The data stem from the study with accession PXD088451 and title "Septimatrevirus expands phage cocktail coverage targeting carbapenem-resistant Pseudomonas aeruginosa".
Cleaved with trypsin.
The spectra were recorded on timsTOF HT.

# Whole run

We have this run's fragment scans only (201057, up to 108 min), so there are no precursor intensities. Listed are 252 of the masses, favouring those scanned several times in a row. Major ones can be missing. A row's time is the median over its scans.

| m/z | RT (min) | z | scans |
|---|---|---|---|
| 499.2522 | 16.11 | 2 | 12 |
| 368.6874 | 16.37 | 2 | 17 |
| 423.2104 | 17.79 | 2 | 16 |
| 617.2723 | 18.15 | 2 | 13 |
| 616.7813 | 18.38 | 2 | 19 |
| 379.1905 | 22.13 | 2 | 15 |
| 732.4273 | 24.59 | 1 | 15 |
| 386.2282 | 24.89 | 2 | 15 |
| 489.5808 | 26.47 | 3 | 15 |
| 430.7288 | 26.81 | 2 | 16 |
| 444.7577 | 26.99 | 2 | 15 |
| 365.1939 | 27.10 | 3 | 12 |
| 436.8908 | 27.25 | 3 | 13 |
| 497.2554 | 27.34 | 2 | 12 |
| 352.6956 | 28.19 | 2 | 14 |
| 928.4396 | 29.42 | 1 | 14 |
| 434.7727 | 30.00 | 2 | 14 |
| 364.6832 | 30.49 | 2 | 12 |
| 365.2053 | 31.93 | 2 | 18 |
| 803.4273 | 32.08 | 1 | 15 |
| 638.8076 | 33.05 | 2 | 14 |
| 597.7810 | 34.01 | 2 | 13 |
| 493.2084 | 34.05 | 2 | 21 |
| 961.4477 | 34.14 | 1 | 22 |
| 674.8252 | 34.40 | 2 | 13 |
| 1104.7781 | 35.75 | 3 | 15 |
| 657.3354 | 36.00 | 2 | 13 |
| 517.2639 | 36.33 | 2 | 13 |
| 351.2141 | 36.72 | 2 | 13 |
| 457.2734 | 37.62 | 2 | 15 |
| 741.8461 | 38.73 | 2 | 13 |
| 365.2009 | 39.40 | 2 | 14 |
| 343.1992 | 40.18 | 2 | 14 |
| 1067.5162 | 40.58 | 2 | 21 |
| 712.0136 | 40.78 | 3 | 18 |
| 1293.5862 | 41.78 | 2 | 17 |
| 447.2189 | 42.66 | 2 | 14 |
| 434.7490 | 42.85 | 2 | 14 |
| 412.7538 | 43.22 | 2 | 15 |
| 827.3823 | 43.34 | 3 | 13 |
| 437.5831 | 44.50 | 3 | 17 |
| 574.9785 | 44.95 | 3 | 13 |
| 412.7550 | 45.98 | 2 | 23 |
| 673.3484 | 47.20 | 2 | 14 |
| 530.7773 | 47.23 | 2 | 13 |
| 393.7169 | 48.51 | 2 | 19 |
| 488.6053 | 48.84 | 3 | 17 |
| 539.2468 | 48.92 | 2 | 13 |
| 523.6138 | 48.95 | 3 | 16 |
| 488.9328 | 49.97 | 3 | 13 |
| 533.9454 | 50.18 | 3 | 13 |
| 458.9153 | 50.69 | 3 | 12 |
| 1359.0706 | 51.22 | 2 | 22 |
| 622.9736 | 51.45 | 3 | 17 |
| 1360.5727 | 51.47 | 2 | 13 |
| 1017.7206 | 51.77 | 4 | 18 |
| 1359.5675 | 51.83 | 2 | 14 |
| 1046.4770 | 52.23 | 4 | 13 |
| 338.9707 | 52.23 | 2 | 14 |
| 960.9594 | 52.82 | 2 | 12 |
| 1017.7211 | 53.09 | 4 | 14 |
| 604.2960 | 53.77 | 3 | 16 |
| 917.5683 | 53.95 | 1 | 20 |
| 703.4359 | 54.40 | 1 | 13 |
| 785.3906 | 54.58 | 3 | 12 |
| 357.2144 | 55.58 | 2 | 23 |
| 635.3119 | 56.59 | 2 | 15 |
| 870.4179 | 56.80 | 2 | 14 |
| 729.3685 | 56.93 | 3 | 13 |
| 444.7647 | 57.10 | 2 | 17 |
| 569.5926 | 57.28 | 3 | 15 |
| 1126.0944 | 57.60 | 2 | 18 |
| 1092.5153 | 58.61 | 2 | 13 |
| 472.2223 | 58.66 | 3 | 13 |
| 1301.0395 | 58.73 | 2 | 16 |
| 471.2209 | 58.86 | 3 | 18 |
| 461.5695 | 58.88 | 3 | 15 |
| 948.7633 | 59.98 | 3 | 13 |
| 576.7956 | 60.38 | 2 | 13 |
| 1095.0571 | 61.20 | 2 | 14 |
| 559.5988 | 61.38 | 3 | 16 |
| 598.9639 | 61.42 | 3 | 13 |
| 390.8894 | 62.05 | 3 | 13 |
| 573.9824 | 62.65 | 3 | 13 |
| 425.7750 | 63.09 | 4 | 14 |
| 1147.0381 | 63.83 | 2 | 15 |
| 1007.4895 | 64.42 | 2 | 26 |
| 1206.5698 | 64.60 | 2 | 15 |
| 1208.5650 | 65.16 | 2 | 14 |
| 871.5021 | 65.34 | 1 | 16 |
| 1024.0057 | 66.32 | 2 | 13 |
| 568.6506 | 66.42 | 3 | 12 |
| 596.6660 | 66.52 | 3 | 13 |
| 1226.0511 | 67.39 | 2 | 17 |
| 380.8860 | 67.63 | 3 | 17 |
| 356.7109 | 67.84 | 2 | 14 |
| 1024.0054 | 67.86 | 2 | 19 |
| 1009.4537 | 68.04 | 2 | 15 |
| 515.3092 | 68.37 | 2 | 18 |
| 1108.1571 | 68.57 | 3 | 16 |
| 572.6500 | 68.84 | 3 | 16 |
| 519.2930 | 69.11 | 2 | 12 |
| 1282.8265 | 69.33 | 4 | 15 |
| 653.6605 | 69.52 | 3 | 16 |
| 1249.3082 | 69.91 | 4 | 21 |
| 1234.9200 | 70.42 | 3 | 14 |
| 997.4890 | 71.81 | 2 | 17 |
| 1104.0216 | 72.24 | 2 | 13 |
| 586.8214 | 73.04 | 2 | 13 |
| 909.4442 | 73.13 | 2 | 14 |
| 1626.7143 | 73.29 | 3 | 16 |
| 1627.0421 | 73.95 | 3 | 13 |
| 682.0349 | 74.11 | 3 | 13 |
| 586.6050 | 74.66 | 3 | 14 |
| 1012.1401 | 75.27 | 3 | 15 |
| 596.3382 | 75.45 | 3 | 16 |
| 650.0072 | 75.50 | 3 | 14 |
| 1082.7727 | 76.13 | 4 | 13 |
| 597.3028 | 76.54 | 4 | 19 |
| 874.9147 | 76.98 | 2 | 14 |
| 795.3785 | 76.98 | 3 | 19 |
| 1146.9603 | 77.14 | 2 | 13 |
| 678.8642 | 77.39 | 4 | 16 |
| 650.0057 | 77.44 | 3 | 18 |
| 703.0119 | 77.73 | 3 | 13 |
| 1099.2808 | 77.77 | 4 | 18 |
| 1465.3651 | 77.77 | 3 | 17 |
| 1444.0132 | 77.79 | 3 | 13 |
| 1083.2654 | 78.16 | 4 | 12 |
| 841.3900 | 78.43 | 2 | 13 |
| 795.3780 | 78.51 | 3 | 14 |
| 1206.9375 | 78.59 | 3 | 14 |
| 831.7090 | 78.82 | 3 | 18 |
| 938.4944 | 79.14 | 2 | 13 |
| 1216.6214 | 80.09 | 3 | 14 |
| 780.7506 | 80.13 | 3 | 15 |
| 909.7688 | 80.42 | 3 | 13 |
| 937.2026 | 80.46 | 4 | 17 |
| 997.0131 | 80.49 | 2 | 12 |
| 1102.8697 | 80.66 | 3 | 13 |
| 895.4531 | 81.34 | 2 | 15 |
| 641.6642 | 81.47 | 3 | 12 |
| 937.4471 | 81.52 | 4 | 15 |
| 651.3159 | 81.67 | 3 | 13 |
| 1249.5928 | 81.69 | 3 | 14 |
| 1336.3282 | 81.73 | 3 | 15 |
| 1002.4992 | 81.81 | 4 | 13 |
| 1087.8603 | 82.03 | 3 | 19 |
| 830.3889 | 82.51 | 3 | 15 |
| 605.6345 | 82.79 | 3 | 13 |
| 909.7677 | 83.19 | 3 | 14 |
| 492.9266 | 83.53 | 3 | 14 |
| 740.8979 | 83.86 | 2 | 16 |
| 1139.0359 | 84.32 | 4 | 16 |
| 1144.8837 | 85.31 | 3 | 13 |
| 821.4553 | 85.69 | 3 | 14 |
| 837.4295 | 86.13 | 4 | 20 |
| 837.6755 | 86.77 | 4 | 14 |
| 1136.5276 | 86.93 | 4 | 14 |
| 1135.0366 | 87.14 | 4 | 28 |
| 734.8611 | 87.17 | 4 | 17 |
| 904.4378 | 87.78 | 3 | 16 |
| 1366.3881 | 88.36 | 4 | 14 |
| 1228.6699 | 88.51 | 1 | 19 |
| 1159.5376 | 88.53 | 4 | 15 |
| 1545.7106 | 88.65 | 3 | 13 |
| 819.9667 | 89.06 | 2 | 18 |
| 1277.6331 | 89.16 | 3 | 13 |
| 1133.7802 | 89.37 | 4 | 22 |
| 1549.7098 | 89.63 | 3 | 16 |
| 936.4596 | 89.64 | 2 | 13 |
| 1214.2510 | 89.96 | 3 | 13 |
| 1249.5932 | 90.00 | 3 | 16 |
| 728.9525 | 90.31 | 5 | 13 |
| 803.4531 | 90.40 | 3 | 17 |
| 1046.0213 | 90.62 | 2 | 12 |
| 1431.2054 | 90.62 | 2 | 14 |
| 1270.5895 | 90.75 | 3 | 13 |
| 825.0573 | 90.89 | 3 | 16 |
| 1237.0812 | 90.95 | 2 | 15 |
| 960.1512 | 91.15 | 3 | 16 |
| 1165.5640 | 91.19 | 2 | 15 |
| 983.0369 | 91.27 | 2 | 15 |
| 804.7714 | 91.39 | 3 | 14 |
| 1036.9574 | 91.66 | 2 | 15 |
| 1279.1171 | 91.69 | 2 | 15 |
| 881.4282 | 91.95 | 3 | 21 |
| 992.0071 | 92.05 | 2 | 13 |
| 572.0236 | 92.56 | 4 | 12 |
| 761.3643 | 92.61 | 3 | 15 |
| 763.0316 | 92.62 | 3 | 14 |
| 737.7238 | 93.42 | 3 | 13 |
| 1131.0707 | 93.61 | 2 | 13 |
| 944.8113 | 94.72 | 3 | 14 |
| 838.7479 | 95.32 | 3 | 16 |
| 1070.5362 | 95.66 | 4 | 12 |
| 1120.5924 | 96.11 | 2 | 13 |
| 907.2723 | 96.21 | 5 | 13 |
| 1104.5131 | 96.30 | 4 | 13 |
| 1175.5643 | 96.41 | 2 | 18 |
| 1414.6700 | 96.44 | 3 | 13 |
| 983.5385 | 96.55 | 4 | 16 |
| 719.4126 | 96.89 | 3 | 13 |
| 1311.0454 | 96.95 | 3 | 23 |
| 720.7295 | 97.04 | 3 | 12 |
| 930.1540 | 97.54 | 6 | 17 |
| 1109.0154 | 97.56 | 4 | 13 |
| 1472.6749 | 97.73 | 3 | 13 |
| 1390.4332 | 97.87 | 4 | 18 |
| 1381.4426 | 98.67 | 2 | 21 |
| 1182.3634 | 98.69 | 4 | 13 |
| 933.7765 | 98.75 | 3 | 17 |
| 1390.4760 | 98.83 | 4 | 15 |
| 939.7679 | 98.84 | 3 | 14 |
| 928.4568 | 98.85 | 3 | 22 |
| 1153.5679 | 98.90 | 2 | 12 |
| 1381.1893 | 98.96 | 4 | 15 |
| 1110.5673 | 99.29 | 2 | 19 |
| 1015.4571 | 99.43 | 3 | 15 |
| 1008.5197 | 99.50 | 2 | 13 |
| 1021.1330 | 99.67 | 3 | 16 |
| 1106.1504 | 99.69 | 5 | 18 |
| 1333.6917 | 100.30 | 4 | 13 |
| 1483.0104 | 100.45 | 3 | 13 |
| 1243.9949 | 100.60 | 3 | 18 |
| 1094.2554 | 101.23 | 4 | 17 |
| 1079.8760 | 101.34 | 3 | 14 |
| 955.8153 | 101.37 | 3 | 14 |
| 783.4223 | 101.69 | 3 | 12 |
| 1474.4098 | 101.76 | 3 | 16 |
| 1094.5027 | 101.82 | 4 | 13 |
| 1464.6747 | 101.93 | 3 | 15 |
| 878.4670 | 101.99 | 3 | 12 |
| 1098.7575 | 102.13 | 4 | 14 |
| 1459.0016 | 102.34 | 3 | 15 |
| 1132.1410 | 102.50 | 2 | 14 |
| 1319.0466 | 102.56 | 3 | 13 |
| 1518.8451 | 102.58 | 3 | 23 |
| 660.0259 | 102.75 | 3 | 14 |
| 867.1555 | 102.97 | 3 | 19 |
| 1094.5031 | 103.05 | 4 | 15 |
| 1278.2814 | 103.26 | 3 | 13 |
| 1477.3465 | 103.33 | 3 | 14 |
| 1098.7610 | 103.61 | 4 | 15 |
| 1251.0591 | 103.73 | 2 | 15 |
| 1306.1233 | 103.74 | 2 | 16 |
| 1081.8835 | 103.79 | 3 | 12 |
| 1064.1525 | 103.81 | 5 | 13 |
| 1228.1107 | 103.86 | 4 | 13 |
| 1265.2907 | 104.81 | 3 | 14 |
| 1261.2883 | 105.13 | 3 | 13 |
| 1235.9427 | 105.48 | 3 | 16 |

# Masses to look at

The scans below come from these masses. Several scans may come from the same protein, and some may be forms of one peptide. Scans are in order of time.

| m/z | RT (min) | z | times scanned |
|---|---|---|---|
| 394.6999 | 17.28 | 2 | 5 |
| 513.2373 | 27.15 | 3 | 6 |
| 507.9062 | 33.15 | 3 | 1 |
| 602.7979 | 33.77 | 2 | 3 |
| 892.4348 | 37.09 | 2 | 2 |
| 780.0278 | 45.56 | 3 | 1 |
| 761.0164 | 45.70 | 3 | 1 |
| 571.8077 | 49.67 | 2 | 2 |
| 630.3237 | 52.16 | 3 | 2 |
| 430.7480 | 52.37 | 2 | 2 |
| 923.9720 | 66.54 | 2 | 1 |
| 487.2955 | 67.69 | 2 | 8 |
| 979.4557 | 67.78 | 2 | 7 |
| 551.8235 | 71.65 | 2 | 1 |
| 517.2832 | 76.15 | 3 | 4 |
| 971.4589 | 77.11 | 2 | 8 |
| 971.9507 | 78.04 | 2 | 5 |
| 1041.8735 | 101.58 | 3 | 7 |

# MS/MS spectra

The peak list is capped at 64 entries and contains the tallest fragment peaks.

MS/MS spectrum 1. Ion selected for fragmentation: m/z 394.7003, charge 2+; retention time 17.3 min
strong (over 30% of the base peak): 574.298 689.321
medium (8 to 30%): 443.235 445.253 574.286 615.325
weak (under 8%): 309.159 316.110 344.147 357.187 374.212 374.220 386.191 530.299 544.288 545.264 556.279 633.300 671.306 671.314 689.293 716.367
Top candidate: VDEAAQR
Probability correct: 99%
Explained peaks: y3 +AQR (374.212); y4 +A (445.253); y5 +E (574.298); y6 +D (689.321); b3 +VDE (344.147); y3-17 (357.187); y5-18 (556.279); y6-18 (671.314); precursor-17^2 (386.191)

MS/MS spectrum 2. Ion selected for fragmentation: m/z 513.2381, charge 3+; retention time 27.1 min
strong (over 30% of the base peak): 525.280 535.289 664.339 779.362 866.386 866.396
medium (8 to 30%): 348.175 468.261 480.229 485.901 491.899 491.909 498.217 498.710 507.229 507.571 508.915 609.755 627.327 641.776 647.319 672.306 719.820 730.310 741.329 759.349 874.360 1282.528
Top candidate: VRPN[Deamidated]GM[Oxidation]SDEPQYK
Probability correct: 95%
Explained peaks: y4 (535.289); y5 +E (664.339); y6 +D (779.362); y7 +S (866.386); y11 (1282.528); y11^2 (641.776); y12^2 +R (719.820); b4 (468.261); b5 +G (525.280); b6 +M[Oxidation] (672.306); b7 +S (759.349); b8 +D (874.360); y8-18^2 (498.217); y8-17^2 (498.710); b7-18 (741.329); precursor-64^3 (491.909); precursor-18^3 (507.229); precursor-17^3 (507.571)

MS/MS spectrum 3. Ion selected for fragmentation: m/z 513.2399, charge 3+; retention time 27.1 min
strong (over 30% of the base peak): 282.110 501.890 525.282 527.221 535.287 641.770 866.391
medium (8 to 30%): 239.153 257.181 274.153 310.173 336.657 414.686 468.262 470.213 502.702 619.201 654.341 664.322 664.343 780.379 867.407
The same precursor as scan 2 and at about the same time. The peaks in common include scan 2's b4, b5, y4, y7 and y11^2.
Top candidate: VRPN[Deamidated]GM[Oxidation]SDEPQYK
Probability correct: 95%
Explained peaks: y2 +YK (310.173); y4 +PQ (535.287); y5 +E (664.322); y7 +SD (866.391); y11^2 (641.770); b4 (468.262); b5 +G (525.282); b6^2 +M[Oxidation] (336.657); y9-17^2 (527.221); b2-17 (239.153); int. PN[Deamidated]GM[Oxidation]SD (619.201)

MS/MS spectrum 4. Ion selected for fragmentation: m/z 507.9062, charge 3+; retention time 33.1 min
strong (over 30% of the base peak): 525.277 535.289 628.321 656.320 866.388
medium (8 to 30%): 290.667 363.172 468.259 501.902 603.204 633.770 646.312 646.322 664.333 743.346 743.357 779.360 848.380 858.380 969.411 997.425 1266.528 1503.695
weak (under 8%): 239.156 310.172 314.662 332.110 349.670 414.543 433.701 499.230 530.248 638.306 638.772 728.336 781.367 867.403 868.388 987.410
Compared with scan 2, this peptide measures about 16.00 Da lighter. Shared peaks include that scan's b4, b5, y4, y5, y6 and y7. Shifted by that mass, divided by the ion's charge: scan 2's b6 to 656.320, b7 to 743.346, b8 to 858.380, y11 to 1266.528, y11^2 to 633.770.
Top candidate: VRPN[Deamidated]GMSDEPQYK
Probability correct: 95%
Explained peaks: y2 +YK (310.172); y4 +PQ (535.289); y5 +E (664.333); y6 +D (779.360); y7 +S (866.388); y7^2 (433.701); y8 +M (997.425); y11 +PN[Deamidated]G (1266.528); y11^2 (633.770); b4 (468.259); b5 +G (525.277); b6 +M (656.320); b7 +S (743.346); b8 +D (858.380); b9 +E (987.410); y5-18 (646.322); y7-18 (848.380); b6-18 (638.306); b7-18^2 (363.172); b9-18 (969.411); a6 (628.321); precursor-18^3 (501.902); int. SDE (332.110)

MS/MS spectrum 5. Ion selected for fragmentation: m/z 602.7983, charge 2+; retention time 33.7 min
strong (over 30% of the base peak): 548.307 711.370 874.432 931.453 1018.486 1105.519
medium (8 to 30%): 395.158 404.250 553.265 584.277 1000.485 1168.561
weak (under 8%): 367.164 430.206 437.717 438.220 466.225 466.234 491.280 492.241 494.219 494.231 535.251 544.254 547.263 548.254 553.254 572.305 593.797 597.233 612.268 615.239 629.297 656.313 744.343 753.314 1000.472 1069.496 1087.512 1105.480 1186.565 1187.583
Top candidate: VSSGYYGSGVTK
Probability correct: 99%
Explained peaks: y4 (404.250); y5 +S (491.280); y6 +G (548.307); y7 +Y (711.370); y8 +Y (874.432); y8^2 (437.717); y9 +G (931.453); y9^2 (466.225); y10 +S (1018.486); y11 +S (1105.519); y11^2 (553.265); b5 (494.219); y10-18 (1000.472); y11-18 (1087.512); y11-18^2 (544.254); precursor-18^2 (593.797); int. SSGY (395.158)

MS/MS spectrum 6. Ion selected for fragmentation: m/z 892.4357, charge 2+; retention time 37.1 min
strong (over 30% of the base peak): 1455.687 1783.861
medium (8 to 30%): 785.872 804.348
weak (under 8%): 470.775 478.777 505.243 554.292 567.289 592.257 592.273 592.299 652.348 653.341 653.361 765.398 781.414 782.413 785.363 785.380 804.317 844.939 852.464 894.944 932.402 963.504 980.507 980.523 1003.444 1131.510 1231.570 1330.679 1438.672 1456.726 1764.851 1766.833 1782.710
Top candidate: TLNPQVQAQPDSNESR
Probability correct: 99%
Explained peaks: y4 (505.243); y5 +S (592.273); y7 +PD (804.348); y8 +Q (932.402); y9 +A (1003.444); y10 +Q (1131.510); y13 +PQV (1455.687); y14^2 +N (785.363); b5 (554.292); b6 +V (653.361); b7 +Q (781.414); b8 +A (852.464); b9 +Q (980.523); y13-17 (1438.672); b9-17 (963.504); precursor (1783.861)

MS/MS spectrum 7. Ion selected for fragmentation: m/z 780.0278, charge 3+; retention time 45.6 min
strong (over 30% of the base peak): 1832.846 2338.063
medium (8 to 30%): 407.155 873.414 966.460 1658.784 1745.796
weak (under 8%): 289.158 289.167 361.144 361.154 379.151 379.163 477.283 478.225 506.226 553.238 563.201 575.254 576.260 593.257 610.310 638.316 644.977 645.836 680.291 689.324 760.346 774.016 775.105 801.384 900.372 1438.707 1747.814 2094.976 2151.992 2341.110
Top candidate: ADGYVSSGYYGSGVTK[Carbamidomethyl]GEVDNR
Probability correct: 65%
Could also be: something unlisted, 35%
Explained peaks: y2 +NR (289.158); y6 (689.324); y12^2 (638.316); y13 +Y (1438.707); y14^2 +Y (801.384); y15 +G (1658.784); y16 +S (1745.796); y16^2 (873.414); y17 +S (1832.846); y18^2 +V (966.460); y19 +Y (2094.976); y20 +G (2151.992); b4 (407.155); b5 +V (506.226); b6 +S (593.257); b7 +S (680.291); b9 +GY (900.372); b6-18 (575.254); a4 (379.163); precursor-18^3 (774.016); precursor (2338.063)

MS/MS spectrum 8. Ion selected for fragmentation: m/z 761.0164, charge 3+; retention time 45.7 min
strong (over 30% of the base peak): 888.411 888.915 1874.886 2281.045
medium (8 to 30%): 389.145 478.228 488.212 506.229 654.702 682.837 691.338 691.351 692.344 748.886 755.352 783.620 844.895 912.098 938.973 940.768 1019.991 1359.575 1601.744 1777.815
Top candidate: ADGYVSSGYYGSGVTKGEVDNR
Probability correct: 60%
Could also be: something unlisted, 40%
Explained peaks: y13^2 (691.338); y15 +GY (1601.744); y16^2 +S (844.895); y17^2 +S (888.411); y18 +V (1874.886); b5 (506.229); b4-18 (389.145); b5-18 (488.212); a5 (478.228); precursor (2281.045); y17^2 isotope (888.915)

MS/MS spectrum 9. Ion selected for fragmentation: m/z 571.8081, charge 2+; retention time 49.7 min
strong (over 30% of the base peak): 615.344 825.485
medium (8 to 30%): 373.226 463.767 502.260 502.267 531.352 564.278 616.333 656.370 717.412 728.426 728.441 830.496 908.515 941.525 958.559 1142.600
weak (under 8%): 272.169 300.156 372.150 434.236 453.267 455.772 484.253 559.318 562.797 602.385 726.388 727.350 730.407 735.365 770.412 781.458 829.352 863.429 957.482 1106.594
Top candidate: TDTPILETPR
Probability correct: 99%
Explained peaks: y2 +PR (272.169); y4 +ET (502.260); y5 +L (615.344); y6 +I (728.426); y7 +P (825.485); y8^2 +T (463.767); y4-18 (484.253); y8-18 (908.515); precursor-18^2 (562.797); precursor (1142.600); int. PILE (453.267)

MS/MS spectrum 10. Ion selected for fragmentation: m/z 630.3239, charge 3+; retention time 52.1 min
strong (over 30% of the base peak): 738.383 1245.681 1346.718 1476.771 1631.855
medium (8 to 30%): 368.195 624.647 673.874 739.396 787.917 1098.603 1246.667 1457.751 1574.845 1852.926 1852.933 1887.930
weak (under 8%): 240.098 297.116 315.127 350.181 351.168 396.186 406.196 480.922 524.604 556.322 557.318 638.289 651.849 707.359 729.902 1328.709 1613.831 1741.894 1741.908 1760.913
Top candidate: EQGVETFSGEIRPGQVR
Probability correct: 90%
Explained peaks: y5 (556.322); y10 (1098.603); y11 +F (1245.681); y12 +T (1346.718); y12^2 (673.874); y13^2 +E (738.383); y14 +V (1574.845); y14^2 (787.917); y15 +G (1631.855); b3 +EQG (315.127); y12-18 (1328.709); y13-18 (1457.751); y15-18 (1613.831); y16-18 (1741.894); b2-18 (240.098); b3-18 (297.116); b4-18 (396.186); precursor-17^3 (624.647)

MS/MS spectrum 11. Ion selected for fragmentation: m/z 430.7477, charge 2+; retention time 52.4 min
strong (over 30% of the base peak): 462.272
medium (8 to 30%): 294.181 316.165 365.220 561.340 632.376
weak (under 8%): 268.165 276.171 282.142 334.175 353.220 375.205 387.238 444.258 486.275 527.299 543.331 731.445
Top candidate: EVAVPAFK
Probability correct: 99%
Explained peaks: y2 +FK (294.181); y3 +A (365.220); y4 +P (462.272); y5 +V (561.340); y6 +A (632.376); y7 +V (731.445); y2-18 (276.171); y4-18 (444.258); b3-18 (282.142); int. AVP (268.165); int. PAF (316.165)

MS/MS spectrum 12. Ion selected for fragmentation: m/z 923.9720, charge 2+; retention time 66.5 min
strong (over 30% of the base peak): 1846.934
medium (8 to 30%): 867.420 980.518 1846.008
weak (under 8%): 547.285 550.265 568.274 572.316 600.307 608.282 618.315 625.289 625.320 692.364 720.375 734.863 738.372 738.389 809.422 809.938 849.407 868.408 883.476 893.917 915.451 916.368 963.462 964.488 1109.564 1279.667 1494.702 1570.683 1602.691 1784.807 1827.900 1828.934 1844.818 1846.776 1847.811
Top candidate: GDGPAGIGLEPPPANLTDR
Probability correct: 90%
Explained peaks: y5 (618.315); y8 +PPA (883.476); y9 +P (980.518); y10 +E (1109.564); y12 +GL (1279.667); y16^2 (809.422); b7 (568.274); b8 +G (625.289); b9 +L (738.372); b10 +E (867.420); b11 +P (964.488); y5-18 (600.307); b7-18 (550.265); b9-18 (720.375); b10-18 (849.407); precursor-17^2 (915.451); precursor (1846.934)

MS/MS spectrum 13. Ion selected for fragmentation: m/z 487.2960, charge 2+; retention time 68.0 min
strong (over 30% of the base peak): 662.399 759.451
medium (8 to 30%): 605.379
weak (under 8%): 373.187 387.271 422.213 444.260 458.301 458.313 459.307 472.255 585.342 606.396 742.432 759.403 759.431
Top candidate: TIPGFAVIR
Probability correct: 99%
Explained peaks: y3 +VIR (387.271); y4 +A (458.313); y5 +F (605.379); y6 +G (662.399); y7 +P (759.451); y7-17 (742.432); int. PGFA (373.187); int. PGFAV (472.255); int. PGFAVI (585.342)

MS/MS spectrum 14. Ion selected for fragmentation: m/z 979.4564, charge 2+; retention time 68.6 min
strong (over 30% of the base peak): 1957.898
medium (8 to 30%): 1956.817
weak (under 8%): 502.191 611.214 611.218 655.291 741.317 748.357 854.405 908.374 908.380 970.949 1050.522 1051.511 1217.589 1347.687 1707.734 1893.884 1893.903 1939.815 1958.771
Top candidate: YGDQM[Oxidation]PSLPVLSYDNSR
Probability correct: 90%
Explained peaks: y6 (741.317); y7 +L (854.405); y9 +PV (1050.522); y12 +PSL (1347.687); b5 (611.214); b8 +PSL (908.380); b11 +PVL (1217.589); precursor-17^2 (970.949); precursor (1957.898)

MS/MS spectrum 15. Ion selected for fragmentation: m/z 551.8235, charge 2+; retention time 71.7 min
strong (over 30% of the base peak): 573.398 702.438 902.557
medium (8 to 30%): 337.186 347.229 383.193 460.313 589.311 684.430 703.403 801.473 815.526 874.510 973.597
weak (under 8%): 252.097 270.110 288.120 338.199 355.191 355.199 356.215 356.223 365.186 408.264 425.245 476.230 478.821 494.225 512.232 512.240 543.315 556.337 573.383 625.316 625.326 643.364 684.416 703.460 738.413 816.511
Top candidate: EASIELLSLK
Probability correct: 99%
Explained peaks: y3 +SLK (347.229); y4 +L (460.313); y5 +L (573.398); y6 +E (702.438); y7 +I (815.526); y7^2 (408.264); y8 +S (902.557); y9 +A (973.597); b3 +EAS (288.120); y6-18 (684.430); b3-18 (270.110); b4-18 (383.193); b5-18 (512.232); b6-18 (625.316); precursor-17^2 (543.315)

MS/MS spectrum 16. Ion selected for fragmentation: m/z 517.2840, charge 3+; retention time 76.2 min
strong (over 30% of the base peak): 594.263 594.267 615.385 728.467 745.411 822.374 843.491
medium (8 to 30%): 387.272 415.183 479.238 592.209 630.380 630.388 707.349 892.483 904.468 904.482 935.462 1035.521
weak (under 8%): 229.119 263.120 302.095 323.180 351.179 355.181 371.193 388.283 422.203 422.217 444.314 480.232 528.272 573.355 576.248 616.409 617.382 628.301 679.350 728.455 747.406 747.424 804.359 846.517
Top candidate: HGGVAGDIDLVELVR
Probability correct: 99%
Explained peaks: y3 +LVR (387.272); y5 +VE (615.385); y6 +L (728.467); y7 +D (843.491); b4 (351.179); b5 +A (422.217); b6 +G (479.238); b7 +D (594.263); b8 +I (707.349); b9 +D (822.374); b10 +L (935.462); b7-18 (576.248); b9-18 (804.359); a8 (679.350); int. DI (229.119)

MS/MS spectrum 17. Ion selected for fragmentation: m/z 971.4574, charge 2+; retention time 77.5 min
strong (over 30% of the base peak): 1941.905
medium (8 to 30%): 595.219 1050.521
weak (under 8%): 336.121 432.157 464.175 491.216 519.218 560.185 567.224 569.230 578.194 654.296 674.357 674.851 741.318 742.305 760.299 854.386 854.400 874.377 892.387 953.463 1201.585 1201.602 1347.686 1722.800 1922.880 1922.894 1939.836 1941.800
Compared with scan 14, the neutral mass is about 16.00 Da lighter. Shared peaks include that scan's y6, y7, y9 and y12. Moved by the same mass: scan 14's b5 to 595.219, b8 to 892.387, b11 to 1201.585.
Top candidate: YGDQMPSLPVLSYDNSR
Probability correct: 99%
Explained peaks: y4 (491.216); y5 +Y (654.296); y6 +S (741.318); y7 +L (854.400); y8 +V (953.463); y9 +P (1050.521); y12 +PSL (1347.686); y12^2 (674.357); b3 +YGD (336.121); b4 +Q (464.175); b5 +M (595.219); b8 +PSL (892.387); b11 +PVL (1201.585); b5-17 (578.194); b8-18 (874.377); a5 (567.224); precursor (1941.905); int. GDQM (432.157)

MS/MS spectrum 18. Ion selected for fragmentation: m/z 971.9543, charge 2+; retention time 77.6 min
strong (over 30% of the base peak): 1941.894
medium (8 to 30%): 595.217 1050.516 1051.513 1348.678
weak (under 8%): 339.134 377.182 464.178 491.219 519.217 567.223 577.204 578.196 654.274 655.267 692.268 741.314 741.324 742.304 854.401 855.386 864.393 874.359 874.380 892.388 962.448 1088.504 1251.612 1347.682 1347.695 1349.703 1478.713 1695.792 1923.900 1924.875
Compared with scan 17, the neutral mass is about 0.99 Da heavier. Shared peaks include that scan's b4, b5 and b8. Shifted by that mass: scan 17's y6 to 742.304, y7 to 855.386, y9 to 1051.513, y12 to 1348.678.
Top candidate: YGDQMPSLPVLSYDN[Deamidated]SR
Probability correct: 85%
Could also be: something unlisted, 15%
Explained peaks: y3 +N[Deamidated]SR (377.182); y5 +YD (655.267); y6 +S (742.304); y7 +L (855.386); y9 +PV (1051.513); y11 +SL (1251.612); y12 +P (1348.678); b4 (464.178); b5 +M (595.217); b6 +P (692.268); b8 +SL (892.388); b10 +PV (1088.504); b5-18 (577.204); b5-17 (578.196); b8-18 (874.380); a5 (567.223); a8 (864.393)

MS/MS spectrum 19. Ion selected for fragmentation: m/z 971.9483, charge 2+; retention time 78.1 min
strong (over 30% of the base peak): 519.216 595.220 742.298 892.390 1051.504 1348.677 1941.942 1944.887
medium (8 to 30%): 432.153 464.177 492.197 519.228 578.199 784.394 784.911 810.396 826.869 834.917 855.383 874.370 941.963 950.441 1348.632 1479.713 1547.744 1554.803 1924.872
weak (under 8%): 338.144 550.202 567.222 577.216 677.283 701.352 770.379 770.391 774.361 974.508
Same precursor as scan 18 and at about the same time. The peaks in common include that scan's b4, b5, b8, y6, y7, y9 and y12.
Top candidate: YGDQMPSLPVLSYDN[Deamidated]SR
Probability correct: 85%
Could also be: something unlisted, 15%
Explained peaks: y6 (742.298); y7 +L (855.383); y9 +PV (1051.504); y12 +PSL (1348.677); y13 +M (1479.713); b4 (464.177); b5 +M (595.220); b8 +PSL (892.390); b8-18 (874.370); a5 (567.222); int. GDQM (432.153)

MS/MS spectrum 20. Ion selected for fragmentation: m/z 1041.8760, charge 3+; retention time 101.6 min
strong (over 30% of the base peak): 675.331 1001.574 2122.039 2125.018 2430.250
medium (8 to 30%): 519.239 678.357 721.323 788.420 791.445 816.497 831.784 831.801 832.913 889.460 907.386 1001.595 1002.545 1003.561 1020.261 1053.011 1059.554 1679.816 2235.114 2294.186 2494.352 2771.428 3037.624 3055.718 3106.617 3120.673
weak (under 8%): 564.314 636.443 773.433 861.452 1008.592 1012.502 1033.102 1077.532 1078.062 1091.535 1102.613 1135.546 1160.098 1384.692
Top candidate: GQPAPLNLPIPPYTFDADDVITIGVDQEK
Probability correct: 90%
Explained peaks: y4 (519.239); y6 +GV (675.331); y7 +I (788.420); y8 +T (889.460); y9 +I (1002.545); y15^2 (832.913); b6 (564.314); b7 +N (678.357); b8 +L (791.445); b10 +PI (1001.574); b20 (2122.039); b21 +I (2235.114); y13-18 (1384.692); y19-18^2 (1053.011); b8-18 (773.433); int. PPYTFD (721.323)

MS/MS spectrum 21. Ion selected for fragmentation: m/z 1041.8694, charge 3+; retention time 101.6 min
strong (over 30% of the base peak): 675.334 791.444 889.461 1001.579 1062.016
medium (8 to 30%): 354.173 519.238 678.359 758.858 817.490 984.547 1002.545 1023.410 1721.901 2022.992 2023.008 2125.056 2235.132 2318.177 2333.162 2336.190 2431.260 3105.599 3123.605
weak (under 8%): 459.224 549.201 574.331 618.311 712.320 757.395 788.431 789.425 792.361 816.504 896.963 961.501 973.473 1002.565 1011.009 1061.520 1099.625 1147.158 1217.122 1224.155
Same precursor as scan 20 and at about the same time. Shared peaks include scan 20's b7, b8, b10, b21, y4, y6, y8 and y9.
Top candidate: GQPAPLNLPIPPYTFDADDVITIGVDQEK
Probability correct: 90%
Explained peaks: y4 (519.238); y5 +V (618.311); y6 +G (675.334); y8 +TI (889.461); y9 +I (1002.545); y19^2 (1062.016); y21 +PI (2333.162); b4 (354.173); b7 +PLN (678.359); b8 +L (791.444); b10 +PI (1001.579); b16 (1721.901); b19 +ADD (2022.992); b21 +VI (2235.132); b22 +T (2336.190); b10-17 (984.547); b22-18 (2318.177); b23-18 (2431.260); precursor (3123.605); int. PPYT (459.224)

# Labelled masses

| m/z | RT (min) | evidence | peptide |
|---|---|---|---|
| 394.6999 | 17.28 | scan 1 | VDEAAQR |
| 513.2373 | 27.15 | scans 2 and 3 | VRPN[Deamidated]GM[Oxidation]SDEPQYK |
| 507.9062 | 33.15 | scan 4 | VRPN[Deamidated]GMSDEPQYK |
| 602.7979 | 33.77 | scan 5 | VSSGYYGSGVTK |
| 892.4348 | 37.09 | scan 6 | TLNPQVQAQPDSNESR |
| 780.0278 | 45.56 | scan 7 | ADGYVSSGYYGSGVTK[Carbamidomethyl]GEVDNR (uncertain) |
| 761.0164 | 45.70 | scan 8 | ADGYVSSGYYGSGVTKGEVDNR (uncertain) |
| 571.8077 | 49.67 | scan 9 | TDTPILETPR |
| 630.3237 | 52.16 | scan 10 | EQGVETFSGEIRPGQVR |
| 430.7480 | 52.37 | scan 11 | EVAVPAFK |
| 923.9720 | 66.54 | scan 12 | GDGPAGIGLEPPPANLTDR |
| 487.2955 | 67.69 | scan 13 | TIPGFAVIR |
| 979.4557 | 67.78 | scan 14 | YGDQM[Oxidation]PSLPVLSYDNSR |
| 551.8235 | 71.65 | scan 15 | EASIELLSLK |
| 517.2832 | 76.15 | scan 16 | HGGVAGDIDLVELVR |
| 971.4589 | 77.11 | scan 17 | YGDQMPSLPVLSYDNSR |
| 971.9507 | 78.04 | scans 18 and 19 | YGDQMPSLPVLSYDN[Deamidated]SR |
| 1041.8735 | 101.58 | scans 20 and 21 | GQPAPLNLPIPPYTFDADDVITIGVDQEK |